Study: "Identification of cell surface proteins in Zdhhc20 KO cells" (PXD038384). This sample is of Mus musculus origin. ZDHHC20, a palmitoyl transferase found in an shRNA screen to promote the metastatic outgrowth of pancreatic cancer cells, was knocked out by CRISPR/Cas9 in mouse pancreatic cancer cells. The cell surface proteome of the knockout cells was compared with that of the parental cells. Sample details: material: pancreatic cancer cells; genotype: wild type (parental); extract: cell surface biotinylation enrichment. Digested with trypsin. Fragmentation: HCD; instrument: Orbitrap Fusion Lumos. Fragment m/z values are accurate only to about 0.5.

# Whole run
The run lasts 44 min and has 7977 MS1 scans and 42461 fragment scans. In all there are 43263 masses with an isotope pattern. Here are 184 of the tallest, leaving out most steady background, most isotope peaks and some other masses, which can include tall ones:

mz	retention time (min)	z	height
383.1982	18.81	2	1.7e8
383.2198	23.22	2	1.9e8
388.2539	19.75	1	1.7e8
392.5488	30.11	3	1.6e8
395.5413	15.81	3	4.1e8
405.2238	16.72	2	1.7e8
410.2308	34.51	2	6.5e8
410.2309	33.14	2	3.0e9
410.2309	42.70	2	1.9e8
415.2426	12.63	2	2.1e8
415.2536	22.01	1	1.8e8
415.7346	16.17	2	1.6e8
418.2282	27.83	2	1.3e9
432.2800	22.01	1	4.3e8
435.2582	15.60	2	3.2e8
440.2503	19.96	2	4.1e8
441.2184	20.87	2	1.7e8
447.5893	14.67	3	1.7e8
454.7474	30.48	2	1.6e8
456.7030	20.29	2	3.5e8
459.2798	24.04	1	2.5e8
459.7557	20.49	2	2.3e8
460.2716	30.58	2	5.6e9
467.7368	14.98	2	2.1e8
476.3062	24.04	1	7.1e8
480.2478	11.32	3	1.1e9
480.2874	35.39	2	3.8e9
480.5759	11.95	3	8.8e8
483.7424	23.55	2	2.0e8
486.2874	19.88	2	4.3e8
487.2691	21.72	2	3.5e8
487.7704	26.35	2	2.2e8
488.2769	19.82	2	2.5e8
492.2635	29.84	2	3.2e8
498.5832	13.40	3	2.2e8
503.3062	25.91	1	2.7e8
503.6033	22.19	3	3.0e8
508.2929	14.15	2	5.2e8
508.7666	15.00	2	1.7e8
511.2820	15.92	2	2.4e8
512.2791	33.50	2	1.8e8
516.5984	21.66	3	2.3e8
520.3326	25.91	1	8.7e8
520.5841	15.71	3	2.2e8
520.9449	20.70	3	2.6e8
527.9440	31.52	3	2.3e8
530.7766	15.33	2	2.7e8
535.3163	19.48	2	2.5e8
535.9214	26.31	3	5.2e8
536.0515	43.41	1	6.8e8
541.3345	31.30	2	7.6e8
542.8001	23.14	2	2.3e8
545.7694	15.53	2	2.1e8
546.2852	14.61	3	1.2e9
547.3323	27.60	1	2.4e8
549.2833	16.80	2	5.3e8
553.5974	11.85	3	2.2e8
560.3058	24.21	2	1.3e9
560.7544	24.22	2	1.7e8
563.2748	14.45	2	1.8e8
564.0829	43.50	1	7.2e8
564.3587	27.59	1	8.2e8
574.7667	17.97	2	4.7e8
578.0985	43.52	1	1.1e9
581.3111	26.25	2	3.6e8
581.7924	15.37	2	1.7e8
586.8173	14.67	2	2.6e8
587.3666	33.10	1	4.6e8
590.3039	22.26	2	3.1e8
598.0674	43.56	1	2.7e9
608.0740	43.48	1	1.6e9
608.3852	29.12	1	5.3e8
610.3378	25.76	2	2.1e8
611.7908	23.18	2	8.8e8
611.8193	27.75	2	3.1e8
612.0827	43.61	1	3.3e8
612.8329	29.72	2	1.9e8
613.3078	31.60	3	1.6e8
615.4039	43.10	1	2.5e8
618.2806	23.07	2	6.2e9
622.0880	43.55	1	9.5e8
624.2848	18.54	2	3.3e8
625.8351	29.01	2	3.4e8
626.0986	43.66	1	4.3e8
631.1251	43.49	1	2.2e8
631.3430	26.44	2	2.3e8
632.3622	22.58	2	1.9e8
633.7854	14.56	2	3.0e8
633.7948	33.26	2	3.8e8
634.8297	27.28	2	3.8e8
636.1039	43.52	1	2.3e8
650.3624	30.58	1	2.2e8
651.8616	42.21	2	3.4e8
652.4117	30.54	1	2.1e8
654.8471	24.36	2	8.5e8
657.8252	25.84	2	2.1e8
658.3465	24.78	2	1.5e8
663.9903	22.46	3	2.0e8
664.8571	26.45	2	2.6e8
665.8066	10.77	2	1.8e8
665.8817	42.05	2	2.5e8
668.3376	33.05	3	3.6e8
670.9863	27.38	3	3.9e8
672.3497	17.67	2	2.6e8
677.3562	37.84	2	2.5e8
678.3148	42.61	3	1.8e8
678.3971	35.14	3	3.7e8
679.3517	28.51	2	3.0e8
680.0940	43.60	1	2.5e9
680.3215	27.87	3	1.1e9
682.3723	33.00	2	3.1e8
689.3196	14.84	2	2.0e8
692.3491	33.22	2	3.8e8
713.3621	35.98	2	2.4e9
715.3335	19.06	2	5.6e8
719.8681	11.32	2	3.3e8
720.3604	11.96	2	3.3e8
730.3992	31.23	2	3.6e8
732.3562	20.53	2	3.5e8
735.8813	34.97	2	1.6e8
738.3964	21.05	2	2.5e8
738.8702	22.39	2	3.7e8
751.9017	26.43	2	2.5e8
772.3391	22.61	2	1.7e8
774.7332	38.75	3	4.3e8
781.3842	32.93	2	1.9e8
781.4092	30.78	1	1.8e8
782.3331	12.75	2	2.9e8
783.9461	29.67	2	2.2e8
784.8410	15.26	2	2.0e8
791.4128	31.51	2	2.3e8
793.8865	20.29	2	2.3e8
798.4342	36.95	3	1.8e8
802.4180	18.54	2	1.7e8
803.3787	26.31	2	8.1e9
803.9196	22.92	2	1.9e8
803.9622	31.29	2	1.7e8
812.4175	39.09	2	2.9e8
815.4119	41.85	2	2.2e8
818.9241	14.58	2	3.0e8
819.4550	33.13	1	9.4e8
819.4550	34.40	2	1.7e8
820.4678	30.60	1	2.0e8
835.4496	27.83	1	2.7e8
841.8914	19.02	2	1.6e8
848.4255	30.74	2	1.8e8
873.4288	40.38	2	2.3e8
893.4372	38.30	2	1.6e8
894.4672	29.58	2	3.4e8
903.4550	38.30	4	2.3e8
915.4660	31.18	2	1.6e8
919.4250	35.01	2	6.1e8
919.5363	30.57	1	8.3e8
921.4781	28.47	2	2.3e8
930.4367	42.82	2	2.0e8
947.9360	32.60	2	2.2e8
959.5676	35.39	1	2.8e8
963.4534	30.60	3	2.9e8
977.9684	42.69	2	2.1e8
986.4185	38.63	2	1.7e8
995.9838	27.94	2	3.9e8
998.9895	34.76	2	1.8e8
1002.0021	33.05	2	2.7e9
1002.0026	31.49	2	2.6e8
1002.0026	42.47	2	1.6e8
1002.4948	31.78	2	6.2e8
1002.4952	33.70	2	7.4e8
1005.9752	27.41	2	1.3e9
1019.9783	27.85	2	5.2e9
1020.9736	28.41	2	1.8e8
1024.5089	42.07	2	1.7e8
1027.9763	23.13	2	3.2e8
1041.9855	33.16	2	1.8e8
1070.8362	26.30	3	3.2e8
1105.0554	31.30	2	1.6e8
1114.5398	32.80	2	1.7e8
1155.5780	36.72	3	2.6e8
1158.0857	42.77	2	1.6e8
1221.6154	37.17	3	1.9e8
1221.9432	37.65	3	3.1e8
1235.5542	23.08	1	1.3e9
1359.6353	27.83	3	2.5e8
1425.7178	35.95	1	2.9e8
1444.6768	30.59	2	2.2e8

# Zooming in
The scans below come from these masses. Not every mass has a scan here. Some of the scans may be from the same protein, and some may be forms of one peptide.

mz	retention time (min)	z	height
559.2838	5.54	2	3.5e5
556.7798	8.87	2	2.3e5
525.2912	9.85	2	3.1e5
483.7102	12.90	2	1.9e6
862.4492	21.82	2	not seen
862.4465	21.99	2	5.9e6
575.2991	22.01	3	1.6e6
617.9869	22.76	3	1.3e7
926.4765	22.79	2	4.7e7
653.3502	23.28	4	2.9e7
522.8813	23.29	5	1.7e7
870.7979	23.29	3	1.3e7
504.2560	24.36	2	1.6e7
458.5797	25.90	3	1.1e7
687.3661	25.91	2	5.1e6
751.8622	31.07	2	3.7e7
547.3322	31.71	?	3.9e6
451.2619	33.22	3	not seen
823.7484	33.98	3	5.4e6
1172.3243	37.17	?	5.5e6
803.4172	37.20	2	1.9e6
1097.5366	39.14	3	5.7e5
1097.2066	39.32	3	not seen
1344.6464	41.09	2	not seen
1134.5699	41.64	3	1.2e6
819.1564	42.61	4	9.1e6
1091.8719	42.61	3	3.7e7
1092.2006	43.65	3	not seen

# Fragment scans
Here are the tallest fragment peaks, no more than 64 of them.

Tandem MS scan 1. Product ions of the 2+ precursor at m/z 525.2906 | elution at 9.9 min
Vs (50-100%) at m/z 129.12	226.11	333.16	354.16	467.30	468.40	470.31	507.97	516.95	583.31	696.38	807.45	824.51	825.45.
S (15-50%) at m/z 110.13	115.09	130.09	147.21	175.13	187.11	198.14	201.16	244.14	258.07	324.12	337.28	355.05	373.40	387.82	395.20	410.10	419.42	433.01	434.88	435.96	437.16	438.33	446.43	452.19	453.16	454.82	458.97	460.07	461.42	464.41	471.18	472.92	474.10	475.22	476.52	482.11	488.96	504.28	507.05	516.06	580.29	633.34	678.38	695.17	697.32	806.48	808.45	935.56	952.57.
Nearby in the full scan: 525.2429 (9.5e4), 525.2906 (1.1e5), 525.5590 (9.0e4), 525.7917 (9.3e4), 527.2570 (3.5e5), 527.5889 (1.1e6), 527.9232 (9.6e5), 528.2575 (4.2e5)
Interpreted peaks:
- Imm-H, 110.13
- y1-H2O, 129.12
- y1, 147.21
- a2, 198.14
- b2, 226.11
- y3, 333.16
- b3, 354.16
- b7^2+, 387.82
- b4, 467.30
- y4, 470.31
- y4 13C, 471.18
- b5, 580.29
- y5, 583.31
- y6-H2O, 678.38
- y6, 696.38
- y6 13C, 697.32
- y7-H2O, 806.48
- y7, 824.51
- y7 13C, 825.45
- y8, 952.57
Plausible peptides:
- PQQIIHGEK (almost certain)

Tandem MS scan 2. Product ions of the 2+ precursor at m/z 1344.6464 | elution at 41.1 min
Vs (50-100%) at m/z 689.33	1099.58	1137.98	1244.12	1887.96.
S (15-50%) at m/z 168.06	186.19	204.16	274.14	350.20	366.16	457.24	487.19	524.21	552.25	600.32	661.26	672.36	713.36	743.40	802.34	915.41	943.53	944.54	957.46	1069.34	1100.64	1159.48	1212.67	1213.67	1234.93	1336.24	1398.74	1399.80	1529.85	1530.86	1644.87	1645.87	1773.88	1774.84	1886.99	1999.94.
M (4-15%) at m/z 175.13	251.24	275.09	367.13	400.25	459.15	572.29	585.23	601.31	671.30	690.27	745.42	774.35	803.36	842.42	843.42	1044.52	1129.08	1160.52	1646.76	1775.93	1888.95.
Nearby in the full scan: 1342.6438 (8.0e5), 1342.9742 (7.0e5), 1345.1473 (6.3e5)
Interpreted peaks:
- y1 or a2, 175.13
- y4, 400.25
- y5, 457.24
- a5, 524.21
- b5, 552.25
- y6, 585.23
- a6, 661.26
- b6-H2O, 671.30
- y7, 672.36
- b6, 689.33
- b6 13C, 690.27
- y8, 743.40
- a7, 774.35
- b7, 802.34
- b7 13C, 803.36
- y9, 842.42
- b8, 915.41
- y10, 943.53
- y10 13C, 944.54
- b9, 1044.52
- y20^2+, 1069.34
- y12, 1099.58
- y12 13C, 1100.64
- y21^2+, 1137.98
- b10, 1159.48
- b10 13C, 1160.52
- y13, 1212.67
- y13 13C, 1213.67
- y14, 1398.74
- y14 13C, 1399.80
- y15, 1529.85
- y15 13C, 1530.86
- y16, 1644.87
- y16 13C, 1645.87
- b14, 1646.76
- y17, 1773.88
- y17 13C, 1774.84
- y18, 1886.99
- y18 13C, 1887.96
- y19 or b18-NH3, 1999.94
Plausible peptides:
- SDPDHHIIEDMWLGVTVASQGPAGR (almost certain)

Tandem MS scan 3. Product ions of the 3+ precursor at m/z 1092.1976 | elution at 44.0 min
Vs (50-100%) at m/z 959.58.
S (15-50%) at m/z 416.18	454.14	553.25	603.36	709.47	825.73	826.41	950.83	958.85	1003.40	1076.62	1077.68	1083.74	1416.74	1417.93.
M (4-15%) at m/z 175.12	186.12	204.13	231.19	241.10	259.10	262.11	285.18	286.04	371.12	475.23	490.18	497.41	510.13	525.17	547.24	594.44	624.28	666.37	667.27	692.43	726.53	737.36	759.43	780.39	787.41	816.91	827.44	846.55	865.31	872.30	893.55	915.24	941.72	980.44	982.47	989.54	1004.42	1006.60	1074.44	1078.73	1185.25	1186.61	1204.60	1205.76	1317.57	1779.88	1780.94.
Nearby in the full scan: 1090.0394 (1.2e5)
Interpreted peaks: no assignments
Plausible peptides: no reliable match

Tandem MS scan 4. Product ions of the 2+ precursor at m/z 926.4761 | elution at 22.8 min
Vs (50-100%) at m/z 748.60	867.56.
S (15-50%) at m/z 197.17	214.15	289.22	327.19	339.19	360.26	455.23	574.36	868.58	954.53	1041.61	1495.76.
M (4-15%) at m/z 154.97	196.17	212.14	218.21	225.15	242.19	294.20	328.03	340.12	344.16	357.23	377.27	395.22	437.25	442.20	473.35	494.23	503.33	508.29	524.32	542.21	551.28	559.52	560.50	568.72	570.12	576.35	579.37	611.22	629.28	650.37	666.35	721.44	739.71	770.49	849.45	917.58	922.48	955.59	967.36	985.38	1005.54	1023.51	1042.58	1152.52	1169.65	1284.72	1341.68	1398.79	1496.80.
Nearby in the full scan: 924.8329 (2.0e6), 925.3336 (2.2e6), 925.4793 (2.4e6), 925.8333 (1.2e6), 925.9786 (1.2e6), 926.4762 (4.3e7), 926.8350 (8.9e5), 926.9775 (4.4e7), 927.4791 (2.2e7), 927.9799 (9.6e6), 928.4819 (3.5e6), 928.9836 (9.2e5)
Interpreted peaks:
- a2, 214.15
- y2, 218.21
- b2-NH3, 225.15
- b2, 242.19
- y3, 289.22
- b3-H2O, 339.19
- b3, 357.23
- y4, 360.26
- b4-NH3, 437.25
- y5-H2O, 455.23
- y5, 473.35
- b5-NH3, 494.23
- b6-NH3, 551.28
- y6, 574.36
- y12-H2O^2+, 576.35
- b7-NH3, 666.35
- y16^2+, 748.60
- y8, 770.49
- y9-H2O, 849.45
- y9, 867.56
- y9 13C, 868.58
- parent-H2O^2+, 917.58
- y10, 954.53
- y10 13C, 955.59
- b10-H2O, 967.36
- b10, 985.38
- y11-H2O, 1023.51
- y11, 1041.61
- y11 13C, 1042.58
- y12, 1169.65
- y13, 1284.72
- y14, 1341.68
- y15, 1398.79
- y16, 1495.76
- y16 13C, 1496.80
Plausible peptides:
- QLDPGGDQSSPPVTLAAAK (almost certain)

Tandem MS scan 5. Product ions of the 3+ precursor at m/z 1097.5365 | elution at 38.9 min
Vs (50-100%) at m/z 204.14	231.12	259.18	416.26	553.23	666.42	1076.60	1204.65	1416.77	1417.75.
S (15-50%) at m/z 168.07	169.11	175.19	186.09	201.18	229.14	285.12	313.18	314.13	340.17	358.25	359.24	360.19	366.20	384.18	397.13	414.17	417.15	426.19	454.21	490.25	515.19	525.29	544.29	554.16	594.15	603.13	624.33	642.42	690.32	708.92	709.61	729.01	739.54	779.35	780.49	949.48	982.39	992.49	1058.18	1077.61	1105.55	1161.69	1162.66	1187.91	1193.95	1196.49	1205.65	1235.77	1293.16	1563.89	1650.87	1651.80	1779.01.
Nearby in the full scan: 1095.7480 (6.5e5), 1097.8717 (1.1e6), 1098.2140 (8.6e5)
Interpreted peaks:
- y1, 175.19
- a2, 231.12
- b2, 259.18
- b3-H2O, 340.17
- b3, 358.25
- y3, 359.24
- b4-H2O, 397.13
- y4, 416.26
- y4 13C, 417.15
- b5-H2O, 454.21
- y9^2+, 490.25
- a6, 515.19
- b6-H2O, 525.29
- y5, 553.23
- y5 13C, 554.16
- y11^2+, 603.13
- b7-H2O, 624.33
- b7, 642.42
- y6, 666.42
- y13^2+, 708.92
- y7, 779.35
- y10, 1076.60
- y10 13C, 1077.61
- y22^2+, 1193.95
- y11, 1204.65
- y11 13C, 1205.65
- y13, 1416.77
- y13 13C, 1417.75
- y14, 1563.89
- y15, 1650.87
- y15 13C, 1651.80
- y17, 1779.01
Plausible peptides:
- EEVGGAVYVFM[Oxidation]NQAGASFPDQPSLLLHGPSR via the M+1 peak (highly likely)
- EEVGGAVYVFM[Oxidation]N[Deamidated]QAGASFPDQPSLLLHGPSR (less likely)

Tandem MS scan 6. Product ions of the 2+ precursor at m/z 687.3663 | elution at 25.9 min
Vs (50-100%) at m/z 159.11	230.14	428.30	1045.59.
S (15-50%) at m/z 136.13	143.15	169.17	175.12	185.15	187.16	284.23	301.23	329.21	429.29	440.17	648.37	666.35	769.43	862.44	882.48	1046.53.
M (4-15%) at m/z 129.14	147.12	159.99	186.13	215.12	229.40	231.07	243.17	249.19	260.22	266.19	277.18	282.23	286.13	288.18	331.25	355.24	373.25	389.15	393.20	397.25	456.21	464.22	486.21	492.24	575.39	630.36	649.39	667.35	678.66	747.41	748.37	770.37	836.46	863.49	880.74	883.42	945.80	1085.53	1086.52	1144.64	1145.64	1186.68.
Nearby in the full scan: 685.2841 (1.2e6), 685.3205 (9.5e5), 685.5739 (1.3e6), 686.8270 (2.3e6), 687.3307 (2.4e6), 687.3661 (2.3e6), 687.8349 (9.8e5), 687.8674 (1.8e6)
Interpreted peaks:
- y1-H2O, 129.14
- Imm-Y, 136.13
- y1, 147.12
- b2, 159.11
- b3, 230.14
- y2-H2O, 266.19
- y2, 284.23
- a4, 301.23
- b4, 329.21
- y3, 355.24
- y4, 456.21
- a5, 464.22
- b5, 492.24
- y6-H2O, 648.37
- y6, 666.35
- y6 13C, 667.35
- parent-H2O^2+, 678.66
- y7, 769.43
- y7 13C, 770.37
- y8, 882.48
- y8 13C, 883.42
- y9, 1045.59
- y9 13C, 1046.53
- y10, 1144.64
- y10 13C, 1145.64
Plausible peptides:
- TGAVYLCPLTAHK (almost certain)

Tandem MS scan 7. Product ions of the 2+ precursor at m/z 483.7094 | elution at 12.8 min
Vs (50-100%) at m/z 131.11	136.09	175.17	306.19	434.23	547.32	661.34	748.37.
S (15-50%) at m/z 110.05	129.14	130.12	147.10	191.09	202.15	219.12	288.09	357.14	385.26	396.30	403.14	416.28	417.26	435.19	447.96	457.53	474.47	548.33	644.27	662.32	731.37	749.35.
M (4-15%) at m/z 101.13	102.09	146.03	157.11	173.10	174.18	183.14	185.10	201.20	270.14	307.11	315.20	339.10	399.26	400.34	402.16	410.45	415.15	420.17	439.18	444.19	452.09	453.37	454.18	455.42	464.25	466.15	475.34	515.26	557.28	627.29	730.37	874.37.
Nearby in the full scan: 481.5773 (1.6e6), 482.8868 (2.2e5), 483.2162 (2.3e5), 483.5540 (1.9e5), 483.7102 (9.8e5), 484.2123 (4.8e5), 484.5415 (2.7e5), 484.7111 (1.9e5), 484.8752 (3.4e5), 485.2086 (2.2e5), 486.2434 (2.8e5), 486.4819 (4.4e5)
Interpreted peaks:
- y1-H2O, 157.11
- y1, 175.17
- a2, 191.09
- b2, 219.12
- b3-H2O, 288.09
- y2, 306.19
- b4-H2O, 402.16
- b4-NH3, 403.14
- y3-H2O, 416.28
- y3-NH3, 417.26
- b4, 420.17
- y3, 434.23
- y3 13C, 435.19
- b5-H2O, 515.26
- y4, 547.32
- y4 13C, 548.33
- b6-NH3, 644.27
- y5, 661.34
- y5 13C, 662.32
- y6-H2O, 730.37
- y6-NH3, 731.37
- y6, 748.37
- y6 13C, 749.35
Plausible peptides:
- CDSNLQMR (almost certain)

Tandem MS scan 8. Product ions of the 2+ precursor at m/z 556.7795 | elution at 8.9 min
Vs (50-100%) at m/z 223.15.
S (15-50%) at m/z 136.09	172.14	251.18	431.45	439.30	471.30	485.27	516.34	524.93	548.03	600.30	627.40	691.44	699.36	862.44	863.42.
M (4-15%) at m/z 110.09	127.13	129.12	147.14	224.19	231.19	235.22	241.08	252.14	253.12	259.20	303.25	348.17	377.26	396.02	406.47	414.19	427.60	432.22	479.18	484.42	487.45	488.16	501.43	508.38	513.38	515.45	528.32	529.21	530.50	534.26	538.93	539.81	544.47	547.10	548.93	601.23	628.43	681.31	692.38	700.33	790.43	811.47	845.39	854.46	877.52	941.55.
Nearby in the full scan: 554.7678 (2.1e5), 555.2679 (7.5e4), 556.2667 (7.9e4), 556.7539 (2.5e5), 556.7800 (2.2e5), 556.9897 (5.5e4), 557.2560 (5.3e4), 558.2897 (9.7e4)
Interpreted peaks:
- y1-H2O, 129.12
- Imm-Y, 136.09
- y1, 147.14
- b2, 172.14
- a3, 231.19
- b3-H2O, 241.08
- b3, 259.20
- y2, 303.25
- y3, 431.45
- y7^2+, 471.30
- y8^2+, 528.32
- y4, 544.47
- parent-H2O^2+, 548.03
- y5, 691.44
- y5 13C, 692.38
- y6, 854.46
- y7, 941.55
Plausible peptides:
- GNSYM[Oxidation]IQRK (almost certain)

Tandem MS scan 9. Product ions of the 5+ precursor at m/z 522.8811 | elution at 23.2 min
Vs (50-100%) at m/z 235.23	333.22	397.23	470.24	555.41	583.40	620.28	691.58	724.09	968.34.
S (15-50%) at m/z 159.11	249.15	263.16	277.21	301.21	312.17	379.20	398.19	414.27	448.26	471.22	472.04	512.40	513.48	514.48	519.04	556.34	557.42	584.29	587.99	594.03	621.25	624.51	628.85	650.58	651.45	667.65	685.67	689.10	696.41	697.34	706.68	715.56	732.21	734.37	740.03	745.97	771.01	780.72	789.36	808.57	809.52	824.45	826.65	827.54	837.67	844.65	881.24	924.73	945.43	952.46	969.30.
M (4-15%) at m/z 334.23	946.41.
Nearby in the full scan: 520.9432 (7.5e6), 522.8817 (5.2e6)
Compared with scan 1, this peptide measures about 1560.80 Da heavier. The peaks in common include that scan's y3, y4, y5, y6, y7 and y8.
Interpreted peaks:
- a2, 235.23
- b2, 263.16
- y3, 333.22
- y4, 470.24
- y4 13C, 471.22
- y5, 583.40
- y5 13C, 584.29
- y16^3+, 587.99
- y11^2+, 667.65
- y19^3+, 691.58
- y6, 696.41
- y6 13C, 697.34
- y12^2+, 724.09
- y20^3+, 745.97
- y13^2+, 780.72
- y7, 824.45
- y15^2+, 837.67
- y16^2+, 881.24
- y17^2+, 924.73
- y8, 952.46
- y18^2+, 968.34
Plausible peptides:
- VYIYHSSSGGLLRQPQQIIHGEK (almost certain)

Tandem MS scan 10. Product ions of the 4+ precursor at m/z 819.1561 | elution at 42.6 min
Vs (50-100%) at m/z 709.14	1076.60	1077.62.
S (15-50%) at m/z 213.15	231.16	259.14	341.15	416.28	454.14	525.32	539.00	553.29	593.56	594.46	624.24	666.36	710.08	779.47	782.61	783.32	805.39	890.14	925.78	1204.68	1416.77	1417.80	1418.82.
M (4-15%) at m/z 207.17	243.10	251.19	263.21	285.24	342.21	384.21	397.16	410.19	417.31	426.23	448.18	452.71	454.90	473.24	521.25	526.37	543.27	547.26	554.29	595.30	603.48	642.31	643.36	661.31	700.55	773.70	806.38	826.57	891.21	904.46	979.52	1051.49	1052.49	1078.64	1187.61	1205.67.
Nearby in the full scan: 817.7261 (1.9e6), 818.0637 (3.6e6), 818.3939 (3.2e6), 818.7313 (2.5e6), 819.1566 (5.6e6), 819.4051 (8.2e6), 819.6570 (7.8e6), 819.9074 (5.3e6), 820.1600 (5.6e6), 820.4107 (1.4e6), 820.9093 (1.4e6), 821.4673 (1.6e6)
Interpreted peaks:
- a2, 231.16
- b2, 259.14
- y3-H2O or b3-NH3, 341.15
- b4-H2O, 397.16
- y4, 416.28
- y4 13C, 417.31
- b5-H2O, 454.14
- b6-H2O, 525.32
- b6-H2O 13C, 526.37
- y10^2+, 539.00
- b6, 543.27
- y5, 553.29
- y5 13C, 554.29
- b7-H2O, 624.24
- b7, 642.31
- y6, 666.36
- y13^2+, 709.14
- y7, 779.47
- y14^2+, 782.61
- b8, 805.39
- b8 13C, 806.38
- y17^2+, 890.14
- b9, 904.46
- y18^2+, 925.78
- y9, 979.52
- b10, 1051.49
- y10, 1076.60
- y10 13C, 1077.62
- y11-NH3, 1187.61
- y11, 1204.68
- y11 13C, 1205.67
- y13, 1416.77
- y13 13C, 1417.80
Plausible peptides:
- EEVGGAVYVFMNQAGASFPDQPSLLLHGPSR (almost certain)

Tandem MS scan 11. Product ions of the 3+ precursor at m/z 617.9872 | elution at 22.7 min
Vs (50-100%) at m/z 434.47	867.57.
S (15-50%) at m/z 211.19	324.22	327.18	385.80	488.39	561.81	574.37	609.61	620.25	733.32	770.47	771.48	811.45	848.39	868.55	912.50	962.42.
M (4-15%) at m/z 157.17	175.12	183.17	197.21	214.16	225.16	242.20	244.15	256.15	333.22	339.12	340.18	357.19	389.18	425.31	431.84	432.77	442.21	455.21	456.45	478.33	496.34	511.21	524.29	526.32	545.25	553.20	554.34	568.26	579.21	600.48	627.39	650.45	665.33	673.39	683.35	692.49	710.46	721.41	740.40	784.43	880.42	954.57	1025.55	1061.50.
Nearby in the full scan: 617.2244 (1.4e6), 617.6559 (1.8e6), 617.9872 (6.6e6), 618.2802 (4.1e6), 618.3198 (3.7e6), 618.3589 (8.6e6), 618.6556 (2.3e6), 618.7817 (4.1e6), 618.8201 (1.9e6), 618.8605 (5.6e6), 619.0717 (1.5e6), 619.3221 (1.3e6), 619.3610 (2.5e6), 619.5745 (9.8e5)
Same neutral mass as scan 4, in a different charge state and at about the same time. Recurring here: scan 4's b2, b3, y6, y8, y9 and y10.
Interpreted peaks:
- a2, 214.16
- b2-NH3, 225.16
- b2, 242.20
- b3-H2O, 339.12
- b3, 357.19
- y8^2+, 385.80
- y9^2+, 434.47
- b5, 511.21
- b6, 568.26
- y6, 574.37
- b7-H2O, 665.33
- y7, 673.39
- b7, 683.35
- y8, 770.47
- y8 13C, 771.48
- b8, 811.45
- y9, 867.57
- y9 13C, 868.55
- b9-H2O, 880.42
- y10, 954.57
Plausible peptides:
- QLDPGGDQSSPPVTLAAAK (almost certain)

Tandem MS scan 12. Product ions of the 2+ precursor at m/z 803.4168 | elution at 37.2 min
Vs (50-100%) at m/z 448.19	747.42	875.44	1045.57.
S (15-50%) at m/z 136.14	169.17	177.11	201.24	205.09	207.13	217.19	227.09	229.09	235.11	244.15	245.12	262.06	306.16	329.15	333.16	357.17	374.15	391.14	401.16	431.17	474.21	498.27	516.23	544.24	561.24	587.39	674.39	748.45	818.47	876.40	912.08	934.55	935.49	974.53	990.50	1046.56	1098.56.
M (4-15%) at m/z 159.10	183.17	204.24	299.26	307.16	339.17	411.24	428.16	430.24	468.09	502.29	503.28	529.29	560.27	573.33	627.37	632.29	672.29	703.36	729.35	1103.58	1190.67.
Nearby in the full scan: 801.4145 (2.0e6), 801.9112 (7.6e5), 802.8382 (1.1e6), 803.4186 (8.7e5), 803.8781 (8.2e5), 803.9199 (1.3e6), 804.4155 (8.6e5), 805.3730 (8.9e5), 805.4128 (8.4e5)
Interpreted peaks:
- a2, 177.11
- y2, 204.24
- b2, 205.09
- y3-H2O, 299.26
- b3, 333.16
- y4-NH3, 357.17
- y4, 374.15
- b4-H2O, 430.24
- b4-NH3, 431.17
- b4, 448.19
- y5, 503.28
- b5-NH3, 544.24
- b5, 561.24
- b6, 632.29
- a7, 703.36
- y7-H2O, 729.35
- y7, 747.42
- y7 13C, 748.45
- y8, 818.47
- y9, 875.44
- y9 13C, 876.40
- y10, 974.53
- y11, 1045.57
- y11 13C, 1046.56
- b11, 1103.58
Plausible peptides:
- GFQDIAVGAPFEGLGK (almost certain)

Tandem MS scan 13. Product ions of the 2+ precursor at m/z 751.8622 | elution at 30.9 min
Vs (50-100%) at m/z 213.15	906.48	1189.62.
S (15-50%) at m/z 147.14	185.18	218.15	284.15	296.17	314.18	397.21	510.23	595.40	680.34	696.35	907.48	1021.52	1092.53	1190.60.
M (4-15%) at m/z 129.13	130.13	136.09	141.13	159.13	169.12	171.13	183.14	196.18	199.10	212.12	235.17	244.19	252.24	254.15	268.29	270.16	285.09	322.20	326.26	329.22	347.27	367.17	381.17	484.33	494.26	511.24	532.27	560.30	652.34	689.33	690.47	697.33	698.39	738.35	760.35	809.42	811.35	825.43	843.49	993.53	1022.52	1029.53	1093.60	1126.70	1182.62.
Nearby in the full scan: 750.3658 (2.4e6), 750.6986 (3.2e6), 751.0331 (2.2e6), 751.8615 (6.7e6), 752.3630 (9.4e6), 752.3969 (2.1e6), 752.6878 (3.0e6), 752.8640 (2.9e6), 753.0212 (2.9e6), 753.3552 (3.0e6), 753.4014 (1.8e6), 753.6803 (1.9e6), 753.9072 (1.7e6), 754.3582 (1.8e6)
Interpreted peaks:
- y1-H2O, 129.13
- Imm-Y, 136.09
- y1, 147.14
- Imm-W, 159.13
- a2, 185.18
- b2, 213.15
- y2, 218.15
- b3-H2O, 296.17
- b3, 314.18
- y3-H2O, 329.22
- y3, 347.27
- y4, 510.23
- y4 13C, 511.24
- y10^2+, 595.40
- y5, 696.35
- y5 13C, 697.33
- y6, 809.42
- y7, 906.48
- y7 13C, 907.48
- b9, 993.53
- y8, 1021.52
- y8 13C, 1022.52
- y9, 1092.53
- y9 13C, 1093.60
- y10, 1189.62
- y10 13C, 1190.60
Plausible peptides:
- DPTPADPLWYEAK (almost certain)

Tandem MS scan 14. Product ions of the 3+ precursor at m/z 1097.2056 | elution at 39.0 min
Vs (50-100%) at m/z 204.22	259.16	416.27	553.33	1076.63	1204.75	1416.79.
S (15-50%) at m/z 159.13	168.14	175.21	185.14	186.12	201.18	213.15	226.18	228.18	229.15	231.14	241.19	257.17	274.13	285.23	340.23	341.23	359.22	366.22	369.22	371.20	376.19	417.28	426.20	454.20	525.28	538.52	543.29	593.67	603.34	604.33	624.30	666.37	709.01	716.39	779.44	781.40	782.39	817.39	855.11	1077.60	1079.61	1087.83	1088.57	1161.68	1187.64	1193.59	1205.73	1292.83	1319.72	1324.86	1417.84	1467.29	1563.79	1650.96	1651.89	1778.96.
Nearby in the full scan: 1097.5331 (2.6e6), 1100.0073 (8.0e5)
Relative to scan 10, this peptide measures about 16.00 Da heavier. The peaks in common include that scan's y4, y5, y6, y7, y10, y11, y13 and y13^2+.
Interpreted peaks:
- y1, 175.21
- a2, 231.14
- b2-H2O, 241.19
- b2, 259.16
- b3-H2O, 340.23
- y3-H2O, 341.23
- y3, 359.22
- y4, 416.27
- b5-H2O, 454.20
- b6-H2O, 525.28
- b6, 543.29
- y5, 553.33
- y11^2+, 603.34
- b7-H2O, 624.30
- y6, 666.37
- y13^2+, 709.01
- y7, 779.44
- b17-H2O^2+, 855.11
- y10, 1076.63
- y10 13C, 1077.60
- y11-NH3, 1187.64
- y22^2+, 1193.59
- y11, 1204.75
- y11 13C, 1205.73
- y12, 1319.72
- y24^2+, 1324.86
- y13, 1416.79
- y13 13C, 1417.84
- y14, 1563.79
- y15, 1650.96
- y15 13C, 1651.89
- y17, 1778.96
Plausible peptides:
- EEVGGAVYVFM[Oxidation]NQAGASFPDQPSLLLHGPSR (almost certain)

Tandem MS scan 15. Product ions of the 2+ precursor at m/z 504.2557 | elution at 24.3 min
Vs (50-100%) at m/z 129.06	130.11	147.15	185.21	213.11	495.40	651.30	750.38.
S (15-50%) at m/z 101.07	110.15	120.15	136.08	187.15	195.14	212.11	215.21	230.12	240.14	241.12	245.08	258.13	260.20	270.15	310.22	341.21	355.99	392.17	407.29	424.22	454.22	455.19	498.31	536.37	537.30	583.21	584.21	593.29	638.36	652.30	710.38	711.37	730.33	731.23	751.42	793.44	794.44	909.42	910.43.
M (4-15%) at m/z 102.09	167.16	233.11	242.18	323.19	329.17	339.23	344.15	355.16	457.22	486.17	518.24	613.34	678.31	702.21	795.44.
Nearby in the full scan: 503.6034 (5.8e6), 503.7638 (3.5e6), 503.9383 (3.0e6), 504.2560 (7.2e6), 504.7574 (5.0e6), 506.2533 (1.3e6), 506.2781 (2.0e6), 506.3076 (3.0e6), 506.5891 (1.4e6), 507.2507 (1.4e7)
Interpreted peaks:
- a1, 101.07
- Imm-F, 120.15
- y1-H2O, 129.06
- y1, 147.15
- a2, 230.12
- b2-H2O, 240.14
- b2-NH3, 241.12
- b2, 258.13
- y2, 260.20
- a3, 329.17
- b3-H2O, 339.23
- y3, 407.29
- b4-H2O, 454.22
- parent-H2O^2+, 495.40
- y4, 536.37
- b5-H2O, 583.21
- y5, 651.30
- y5 13C, 652.30
- b6-H2O, 730.33
- b6-H2O 13C, 731.23
- y6, 750.38
- y6 13C, 751.42
Plausible peptides:
- QEVDEFLK (almost certain)

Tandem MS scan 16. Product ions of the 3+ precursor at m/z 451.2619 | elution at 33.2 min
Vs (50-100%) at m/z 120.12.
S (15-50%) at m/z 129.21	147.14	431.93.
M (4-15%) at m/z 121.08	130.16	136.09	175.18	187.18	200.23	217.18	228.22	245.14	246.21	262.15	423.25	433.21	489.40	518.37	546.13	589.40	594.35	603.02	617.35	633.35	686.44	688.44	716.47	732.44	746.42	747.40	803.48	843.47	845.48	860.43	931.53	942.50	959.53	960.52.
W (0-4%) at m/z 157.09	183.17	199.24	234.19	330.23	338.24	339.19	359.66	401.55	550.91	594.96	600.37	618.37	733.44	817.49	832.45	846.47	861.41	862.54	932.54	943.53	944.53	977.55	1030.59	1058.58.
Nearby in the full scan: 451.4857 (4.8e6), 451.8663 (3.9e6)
Interpreted peaks:
- Imm-F, 120.12
- y1-H2O, 129.21
- y1, 147.14
- y2-H2O, 228.22
- a2, 234.19
- b2-NH3, 245.14
- y2, 246.21
- b2, 262.15
- y7-NH3^2+ or y7-H2O^2+, 423.25
- y7^2+, 431.93
- y8^2+, 489.40
- y10^2+, 603.02
- y7, 862.54
- y8-H2O, 959.53
- y8-H2O 13C, 960.52
- y8, 977.55
Plausible peptides:
- FNLDTRFLVVK (almost certain)

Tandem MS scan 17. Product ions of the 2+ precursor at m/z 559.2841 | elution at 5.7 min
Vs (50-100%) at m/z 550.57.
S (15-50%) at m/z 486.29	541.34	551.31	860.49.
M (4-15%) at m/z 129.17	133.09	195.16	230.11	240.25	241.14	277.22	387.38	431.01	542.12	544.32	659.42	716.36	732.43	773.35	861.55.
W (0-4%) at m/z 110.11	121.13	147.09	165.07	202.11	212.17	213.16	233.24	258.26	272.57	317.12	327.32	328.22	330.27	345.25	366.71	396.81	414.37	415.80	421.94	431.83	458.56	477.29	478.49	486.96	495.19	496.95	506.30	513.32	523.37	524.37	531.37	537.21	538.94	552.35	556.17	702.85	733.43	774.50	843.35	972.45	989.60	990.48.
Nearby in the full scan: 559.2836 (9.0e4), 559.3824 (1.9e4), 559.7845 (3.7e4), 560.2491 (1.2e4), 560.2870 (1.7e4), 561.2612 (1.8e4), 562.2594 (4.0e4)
Interpreted peaks:
- y1, 147.09
- a2, 230.11
- b2, 258.26
- a3, 317.12
- b3, 345.25
- y3 or y8^2+, 431.01
- b9^2+ or y9-H2O^2+, 486.29
- y4, 544.32
- parent-H2O^2+, 550.57
- b6-H2O, 556.17
- y5, 659.42
- y6, 716.36
- y7, 773.35
- y7 13C, 774.50
- y8-NH3, 843.35
- y8, 860.49
- y8 13C, 861.55
- y9-NH3, 972.45
- y9, 989.60
Plausible peptides:
- QESGGDLQRK (almost certain)

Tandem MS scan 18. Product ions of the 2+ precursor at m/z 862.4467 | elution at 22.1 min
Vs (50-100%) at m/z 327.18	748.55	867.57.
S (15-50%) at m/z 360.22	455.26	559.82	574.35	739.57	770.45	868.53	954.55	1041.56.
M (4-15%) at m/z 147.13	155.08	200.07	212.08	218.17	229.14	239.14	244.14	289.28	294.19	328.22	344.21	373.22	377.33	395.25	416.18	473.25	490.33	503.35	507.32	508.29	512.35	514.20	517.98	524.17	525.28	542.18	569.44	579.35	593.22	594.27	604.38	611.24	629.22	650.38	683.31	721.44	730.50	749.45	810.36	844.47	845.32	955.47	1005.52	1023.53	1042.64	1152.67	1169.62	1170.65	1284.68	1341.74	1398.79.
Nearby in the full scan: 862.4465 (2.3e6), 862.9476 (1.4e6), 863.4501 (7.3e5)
Compared with scan 4, the neutral mass is about 128.06 Da lighter. Recurring here: scan 4's y9, y10, y11, y12, y13, y14, y15 and y16^2+. Moved by the same mass: scan 4's b3 to 229.14 (b2 here).
Interpreted peaks:
- y1, 147.13
- y2-H2O, 200.07
- y2, 218.17
- b2, 229.14
- y3, 289.28
- y4, 360.22
- y5-H2O, 455.26
- y5, 473.25
- y11-H2O^2+, 512.35
- y6, 574.35
- b7, 683.31
- y16-H2O^2+, 739.57
- y16^2+, 748.55
- y8, 770.45
- y9, 867.57
- y9 13C, 868.53
- y10, 954.55
- y10 13C, 955.47
- a11 or y11-H2O, 1023.53
- y11, 1041.56
- y11 13C, 1042.64
- y12-NH3, 1152.67
- y12, 1169.62
- y12 13C, 1170.65
- y13, 1284.68
- y14, 1341.74
- y15, 1398.79
Plausible peptides:
- LDPGGDQSSPPVTLAAAK (almost certain)

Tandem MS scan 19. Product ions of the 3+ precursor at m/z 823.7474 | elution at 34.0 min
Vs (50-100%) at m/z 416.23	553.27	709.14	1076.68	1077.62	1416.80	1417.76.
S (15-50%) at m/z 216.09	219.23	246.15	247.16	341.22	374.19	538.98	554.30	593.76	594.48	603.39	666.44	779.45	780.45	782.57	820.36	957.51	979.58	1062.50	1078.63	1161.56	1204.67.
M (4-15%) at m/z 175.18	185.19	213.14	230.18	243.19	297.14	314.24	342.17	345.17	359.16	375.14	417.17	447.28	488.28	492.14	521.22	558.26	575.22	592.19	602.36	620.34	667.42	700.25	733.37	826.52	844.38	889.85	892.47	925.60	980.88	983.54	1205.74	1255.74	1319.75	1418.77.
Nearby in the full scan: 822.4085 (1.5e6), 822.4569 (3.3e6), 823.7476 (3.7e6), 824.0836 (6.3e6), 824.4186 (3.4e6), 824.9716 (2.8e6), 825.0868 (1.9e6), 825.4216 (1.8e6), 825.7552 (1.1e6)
Against scan 10, the neutral mass is about 804.37 Da lighter. The peaks in common include that scan's y10, y10^2+, y11, y13, y13^2+, y14^2+, y17^2+ and y18^2+. Moved by the same mass: scan 10's b10 to 247.16 (b2 here).
Interpreted peaks:
- y1, 175.18
- a2, 219.23
- b2, 247.16
- y3-H2O, 341.22
- y3, 359.16
- y4, 416.23
- y4 13C, 417.17
- b4, 492.14
- y10^2+, 538.98
- y5, 553.27
- y5 13C, 554.30
- y17^3+ or y11-H2O^2+, 593.76
- b5, 620.34
- y6, 666.44
- y6 13C, 667.42
- y13^2+, 709.14
- y7, 779.45
- y7 13C, 780.45
- y14^2+, 782.57
- y17^2+, 889.85
- y8, 892.47
- y18^2+, 925.60
- y9, 979.58
- y10, 1076.68
- y10 13C, 1077.62
- y11, 1204.67
- y11 13C, 1205.74
- y12, 1319.75
- y13, 1416.80
- y13 13C, 1417.76
Plausible peptides:
- VFMNQAGASFPDQPSLLLHGPSR (almost certain)

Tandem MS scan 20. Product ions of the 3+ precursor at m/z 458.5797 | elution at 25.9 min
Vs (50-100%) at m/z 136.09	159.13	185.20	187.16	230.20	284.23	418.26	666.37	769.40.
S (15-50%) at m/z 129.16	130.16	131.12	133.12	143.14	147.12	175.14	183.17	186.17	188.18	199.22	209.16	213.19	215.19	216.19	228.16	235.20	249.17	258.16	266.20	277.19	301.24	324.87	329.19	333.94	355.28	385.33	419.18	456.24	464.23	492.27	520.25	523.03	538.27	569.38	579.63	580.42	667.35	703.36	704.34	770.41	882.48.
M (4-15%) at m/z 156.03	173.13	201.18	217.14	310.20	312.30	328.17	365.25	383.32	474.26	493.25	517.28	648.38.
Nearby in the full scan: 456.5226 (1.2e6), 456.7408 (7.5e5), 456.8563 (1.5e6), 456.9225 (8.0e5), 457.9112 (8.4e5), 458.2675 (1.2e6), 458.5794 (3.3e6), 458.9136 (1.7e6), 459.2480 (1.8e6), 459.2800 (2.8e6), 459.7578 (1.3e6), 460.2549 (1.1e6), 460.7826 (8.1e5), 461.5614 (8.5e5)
The same neutral mass as scan 6, in a different charge state and at about the same time. Shared peaks include that scan's b5, y1, y2, y3, y4, y6, y7 and y8.
Interpreted peaks:
- y1-H2O, 129.16
- a2, 131.12
- Imm-Y, 136.09
- y1, 147.12
- b2, 159.13
- b3, 230.20
- y2-H2O, 266.20
- y2, 284.23
- a4, 301.24
- b4, 329.19
- y6^2+, 333.94
- y3, 355.28
- y7^2+, 385.33
- y4, 456.24
- a5, 464.23
- b5-H2O, 474.26
- b5, 492.27
- b5 13C, 493.25
- y5, 569.38
- y6, 666.37
- y6 13C, 667.35
- y7, 769.40
- y7 13C, 770.41
- y8, 882.48
Plausible peptides:
- TGAVYLCPLTAHK (almost certain)

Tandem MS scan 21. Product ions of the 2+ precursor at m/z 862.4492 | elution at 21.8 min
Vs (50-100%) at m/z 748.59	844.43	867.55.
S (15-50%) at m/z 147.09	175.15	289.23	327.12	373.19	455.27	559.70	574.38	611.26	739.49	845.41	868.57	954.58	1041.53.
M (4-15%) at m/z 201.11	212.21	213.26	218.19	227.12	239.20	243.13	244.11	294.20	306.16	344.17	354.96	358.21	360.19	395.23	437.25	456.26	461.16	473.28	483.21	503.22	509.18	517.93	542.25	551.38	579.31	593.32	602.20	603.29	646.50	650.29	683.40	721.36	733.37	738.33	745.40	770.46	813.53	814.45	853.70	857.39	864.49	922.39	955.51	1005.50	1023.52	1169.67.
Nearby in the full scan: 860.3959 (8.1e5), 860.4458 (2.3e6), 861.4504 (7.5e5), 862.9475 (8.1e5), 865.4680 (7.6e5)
The same precursor as scan 18 and at about the same time. The peaks in common include scan 18's y5, y6, y8, y9, y10, y11, y12 and y16^2+.
Interpreted peaks:
- y1, 147.09
- a2 or y2-NH3, 201.11
- y2, 218.19
- y3, 289.23
- y4, 360.19
- y5-H2O, 455.27
- y5, 473.28
- y6, 574.38
- b7, 683.40
- y16^2+, 748.59
- y8, 770.46
- parent-H2O^2+, 853.70
- b9, 857.39
- y9, 867.55
- y9 13C, 868.57
- y10, 954.58
- y10 13C, 955.51
- a11 or y11-H2O, 1023.52
- y11, 1041.53
- y12, 1169.67
Plausible peptides:
- LDPGGDQSSPPVTLAAAK (almost certain)

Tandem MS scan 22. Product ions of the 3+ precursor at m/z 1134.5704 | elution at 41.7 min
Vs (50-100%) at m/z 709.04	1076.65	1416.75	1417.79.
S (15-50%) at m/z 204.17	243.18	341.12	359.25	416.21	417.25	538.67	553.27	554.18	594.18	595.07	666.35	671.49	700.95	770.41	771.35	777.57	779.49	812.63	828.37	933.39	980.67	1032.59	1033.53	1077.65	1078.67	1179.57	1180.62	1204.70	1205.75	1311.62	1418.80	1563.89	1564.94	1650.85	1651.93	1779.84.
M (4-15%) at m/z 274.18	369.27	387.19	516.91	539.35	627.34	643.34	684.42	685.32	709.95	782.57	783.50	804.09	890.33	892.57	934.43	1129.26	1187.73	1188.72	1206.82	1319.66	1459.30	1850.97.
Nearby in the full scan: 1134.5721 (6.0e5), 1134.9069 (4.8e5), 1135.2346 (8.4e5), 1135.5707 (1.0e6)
Relative to scan 10, the neutral mass is about 128.09 Da heavier. Recurring here: that scan's y6, y7, y10, y11, y13, y13^2+, y14^2+ and y17^2+. Shifted by that mass: that scan's b2 to 387.19 (b3 here), b7 to 770.41 (b8 here), b8 to 933.39 (b9 here), b9 to 1032.59 (b10 here), b10 to 1179.57 (b11 here).
Interpreted peaks:
- y3-H2O, 341.12
- y3, 359.25
- b3, 387.19
- y4, 416.21
- y4 13C, 417.25
- b10^2+, 516.91
- y5, 553.27
- y5 13C, 554.18
- a7, 643.34
- y6, 666.35
- y13^2+, 709.04
- b8, 770.41
- b8 13C, 771.35
- y7, 779.49
- y14^2+, 782.57
- b15^2+, 812.63
- y17^2+, 890.33
- y8, 892.57
- b9, 933.39
- b9 13C, 934.43
- y19-H2O^2+, 980.67
- b10, 1032.59
- b10 13C, 1033.53
- y10, 1076.65
- y10 13C, 1077.65
- b11, 1179.57
- y11-NH3, 1187.73
- y11, 1204.70
- y11 13C, 1205.75
- y12, 1319.66
- y13, 1416.75
- y13 13C, 1417.79
- y14, 1563.89
- y14 13C, 1564.94
- y15, 1650.85
- y15 13C, 1651.93
Plausible peptides:
- KEEVGGAVYVFMNQAGASFPDQPSLLLHGPSR (almost certain)

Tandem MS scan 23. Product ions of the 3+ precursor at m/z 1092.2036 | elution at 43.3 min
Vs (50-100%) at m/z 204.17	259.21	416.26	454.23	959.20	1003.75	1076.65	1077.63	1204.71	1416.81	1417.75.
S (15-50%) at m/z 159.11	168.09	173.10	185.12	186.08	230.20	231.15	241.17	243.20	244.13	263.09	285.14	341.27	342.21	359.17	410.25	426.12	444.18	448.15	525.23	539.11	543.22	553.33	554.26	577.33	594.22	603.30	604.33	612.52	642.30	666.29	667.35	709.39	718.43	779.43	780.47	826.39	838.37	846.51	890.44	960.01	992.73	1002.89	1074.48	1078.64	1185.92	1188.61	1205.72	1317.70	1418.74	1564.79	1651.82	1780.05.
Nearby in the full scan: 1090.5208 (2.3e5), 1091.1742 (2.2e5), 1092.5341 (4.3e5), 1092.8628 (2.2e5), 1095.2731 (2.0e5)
Compared with scan 10, the neutral mass is about 0.99 Da heavier. The peaks in common include that scan's y4, y5, y6, y7, y10, y10^2+, y13^2+ and y17^2+.
Interpreted peaks:
- a2, 231.15
- b2, 259.21
- y3-H2O, 341.27
- y3, 359.17
- y4, 416.26
- b5-H2O, 454.23
- b6-H2O, 525.23
- y10^2+, 539.11
- b6, 543.22
- y5, 553.33
- y17^3+, 594.22
- y11^2+, 603.30
- b7, 642.30
- y6, 666.29
- y6 13C, 667.35
- y13^2+, 709.39
- y7, 779.43
- y15^2+, 826.39
- y17^2+, 890.44
- y10, 1076.65
- y22^2+, 1185.92
- y11-NH3, 1188.61
- y11, 1205.72
- y13, 1417.75
- y13 13C, 1418.74
- y14, 1564.79
- y15, 1651.82
- y17, 1780.05
Plausible peptides:
- EEVGGAVYVFMNQAGASFPDQ[Deamidated]PSLLLHGPSR (highly likely)

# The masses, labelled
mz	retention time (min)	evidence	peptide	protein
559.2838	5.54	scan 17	QESGGDLQRK	Itga3
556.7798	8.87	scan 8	GNSYM[Oxidation]IQRK	Itga3
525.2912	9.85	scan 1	PQQIIHGEK	Itga3
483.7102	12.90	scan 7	CDSNLQMR	Itga3
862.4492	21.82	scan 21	LDPGGDQSSPPVTLAAAK	Itga3
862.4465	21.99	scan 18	LDPGGDQSSPPVTLAAAK	Itga3
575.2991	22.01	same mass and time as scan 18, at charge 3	LDPGGDQSSPPVTLAAAK	Itga3
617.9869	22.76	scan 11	QLDPGGDQSSPPVTLAAAK	Itga3
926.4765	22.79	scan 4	QLDPGGDQSSPPVTLAAAK	Itga3
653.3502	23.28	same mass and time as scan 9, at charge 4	VYIYHSSSGGLLRQPQQIIHGEK	Itga3
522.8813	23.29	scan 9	VYIYHSSSGGLLRQPQQIIHGEK	Itga3
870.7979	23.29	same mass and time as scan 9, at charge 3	VYIYHSSSGGLLRQPQQIIHGEK	Itga3
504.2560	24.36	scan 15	QEVDEFLK	Raet1a
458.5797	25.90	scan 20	TGAVYLCPLTAHK	Itga3
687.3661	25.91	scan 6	TGAVYLCPLTAHK	Itga3
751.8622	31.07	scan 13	DPTPADPLWYEAK	Raet1a (or a close relative)
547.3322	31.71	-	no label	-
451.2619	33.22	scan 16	FNLDTRFLVVK	Itga3
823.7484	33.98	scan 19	VFMNQAGASFPDQPSLLLHGPSR	Itga3
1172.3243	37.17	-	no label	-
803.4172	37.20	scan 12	GFQDIAVGAPFEGLGK	Itga3
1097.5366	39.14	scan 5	EEVGGAVYVFM[Oxidation]NQAGASFPDQPSLLLHGPSR via the M+1 peak	Itga3
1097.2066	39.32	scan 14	EEVGGAVYVFM[Oxidation]NQAGASFPDQPSLLLHGPSR	Itga3
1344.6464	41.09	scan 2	SDPDHHIIEDMWLGVTVASQGPAGR	Itga3
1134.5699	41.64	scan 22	KEEVGGAVYVFMNQAGASFPDQPSLLLHGPSR	Itga3
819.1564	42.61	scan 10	EEVGGAVYVFMNQAGASFPDQPSLLLHGPSR	Itga3
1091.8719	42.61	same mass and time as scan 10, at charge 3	EEVGGAVYVFMNQAGASFPDQPSLLLHGPSR	Itga3
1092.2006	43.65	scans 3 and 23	EEVGGAVYVFMNQAGASFPDQ[Deamidated]PSLLLHGPSR	Itga3

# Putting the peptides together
- Scans 1, 2, 4, 5, 6, 7, 8, 9, 10, 11, 12, 14, 16, 17, 18, 19, 20, 21, 22 and 23: 14 peptides of Integrin alpha-3 (Itga3, Q62470). These scans cover residues 33-43, 88-100, 112-136, 222-230, 287-296, 336-367, 384-422, 622-629 and 878-896 of its 1053 residues.
- Scans 13 and 15: 2 peptides of Retinoic acid early-inducible protein 1-alpha (Raet1a, O08602). These scans cover residues 43-55 and 192-199 of its 253 residues. 1 of the peptides could also come from a close relative.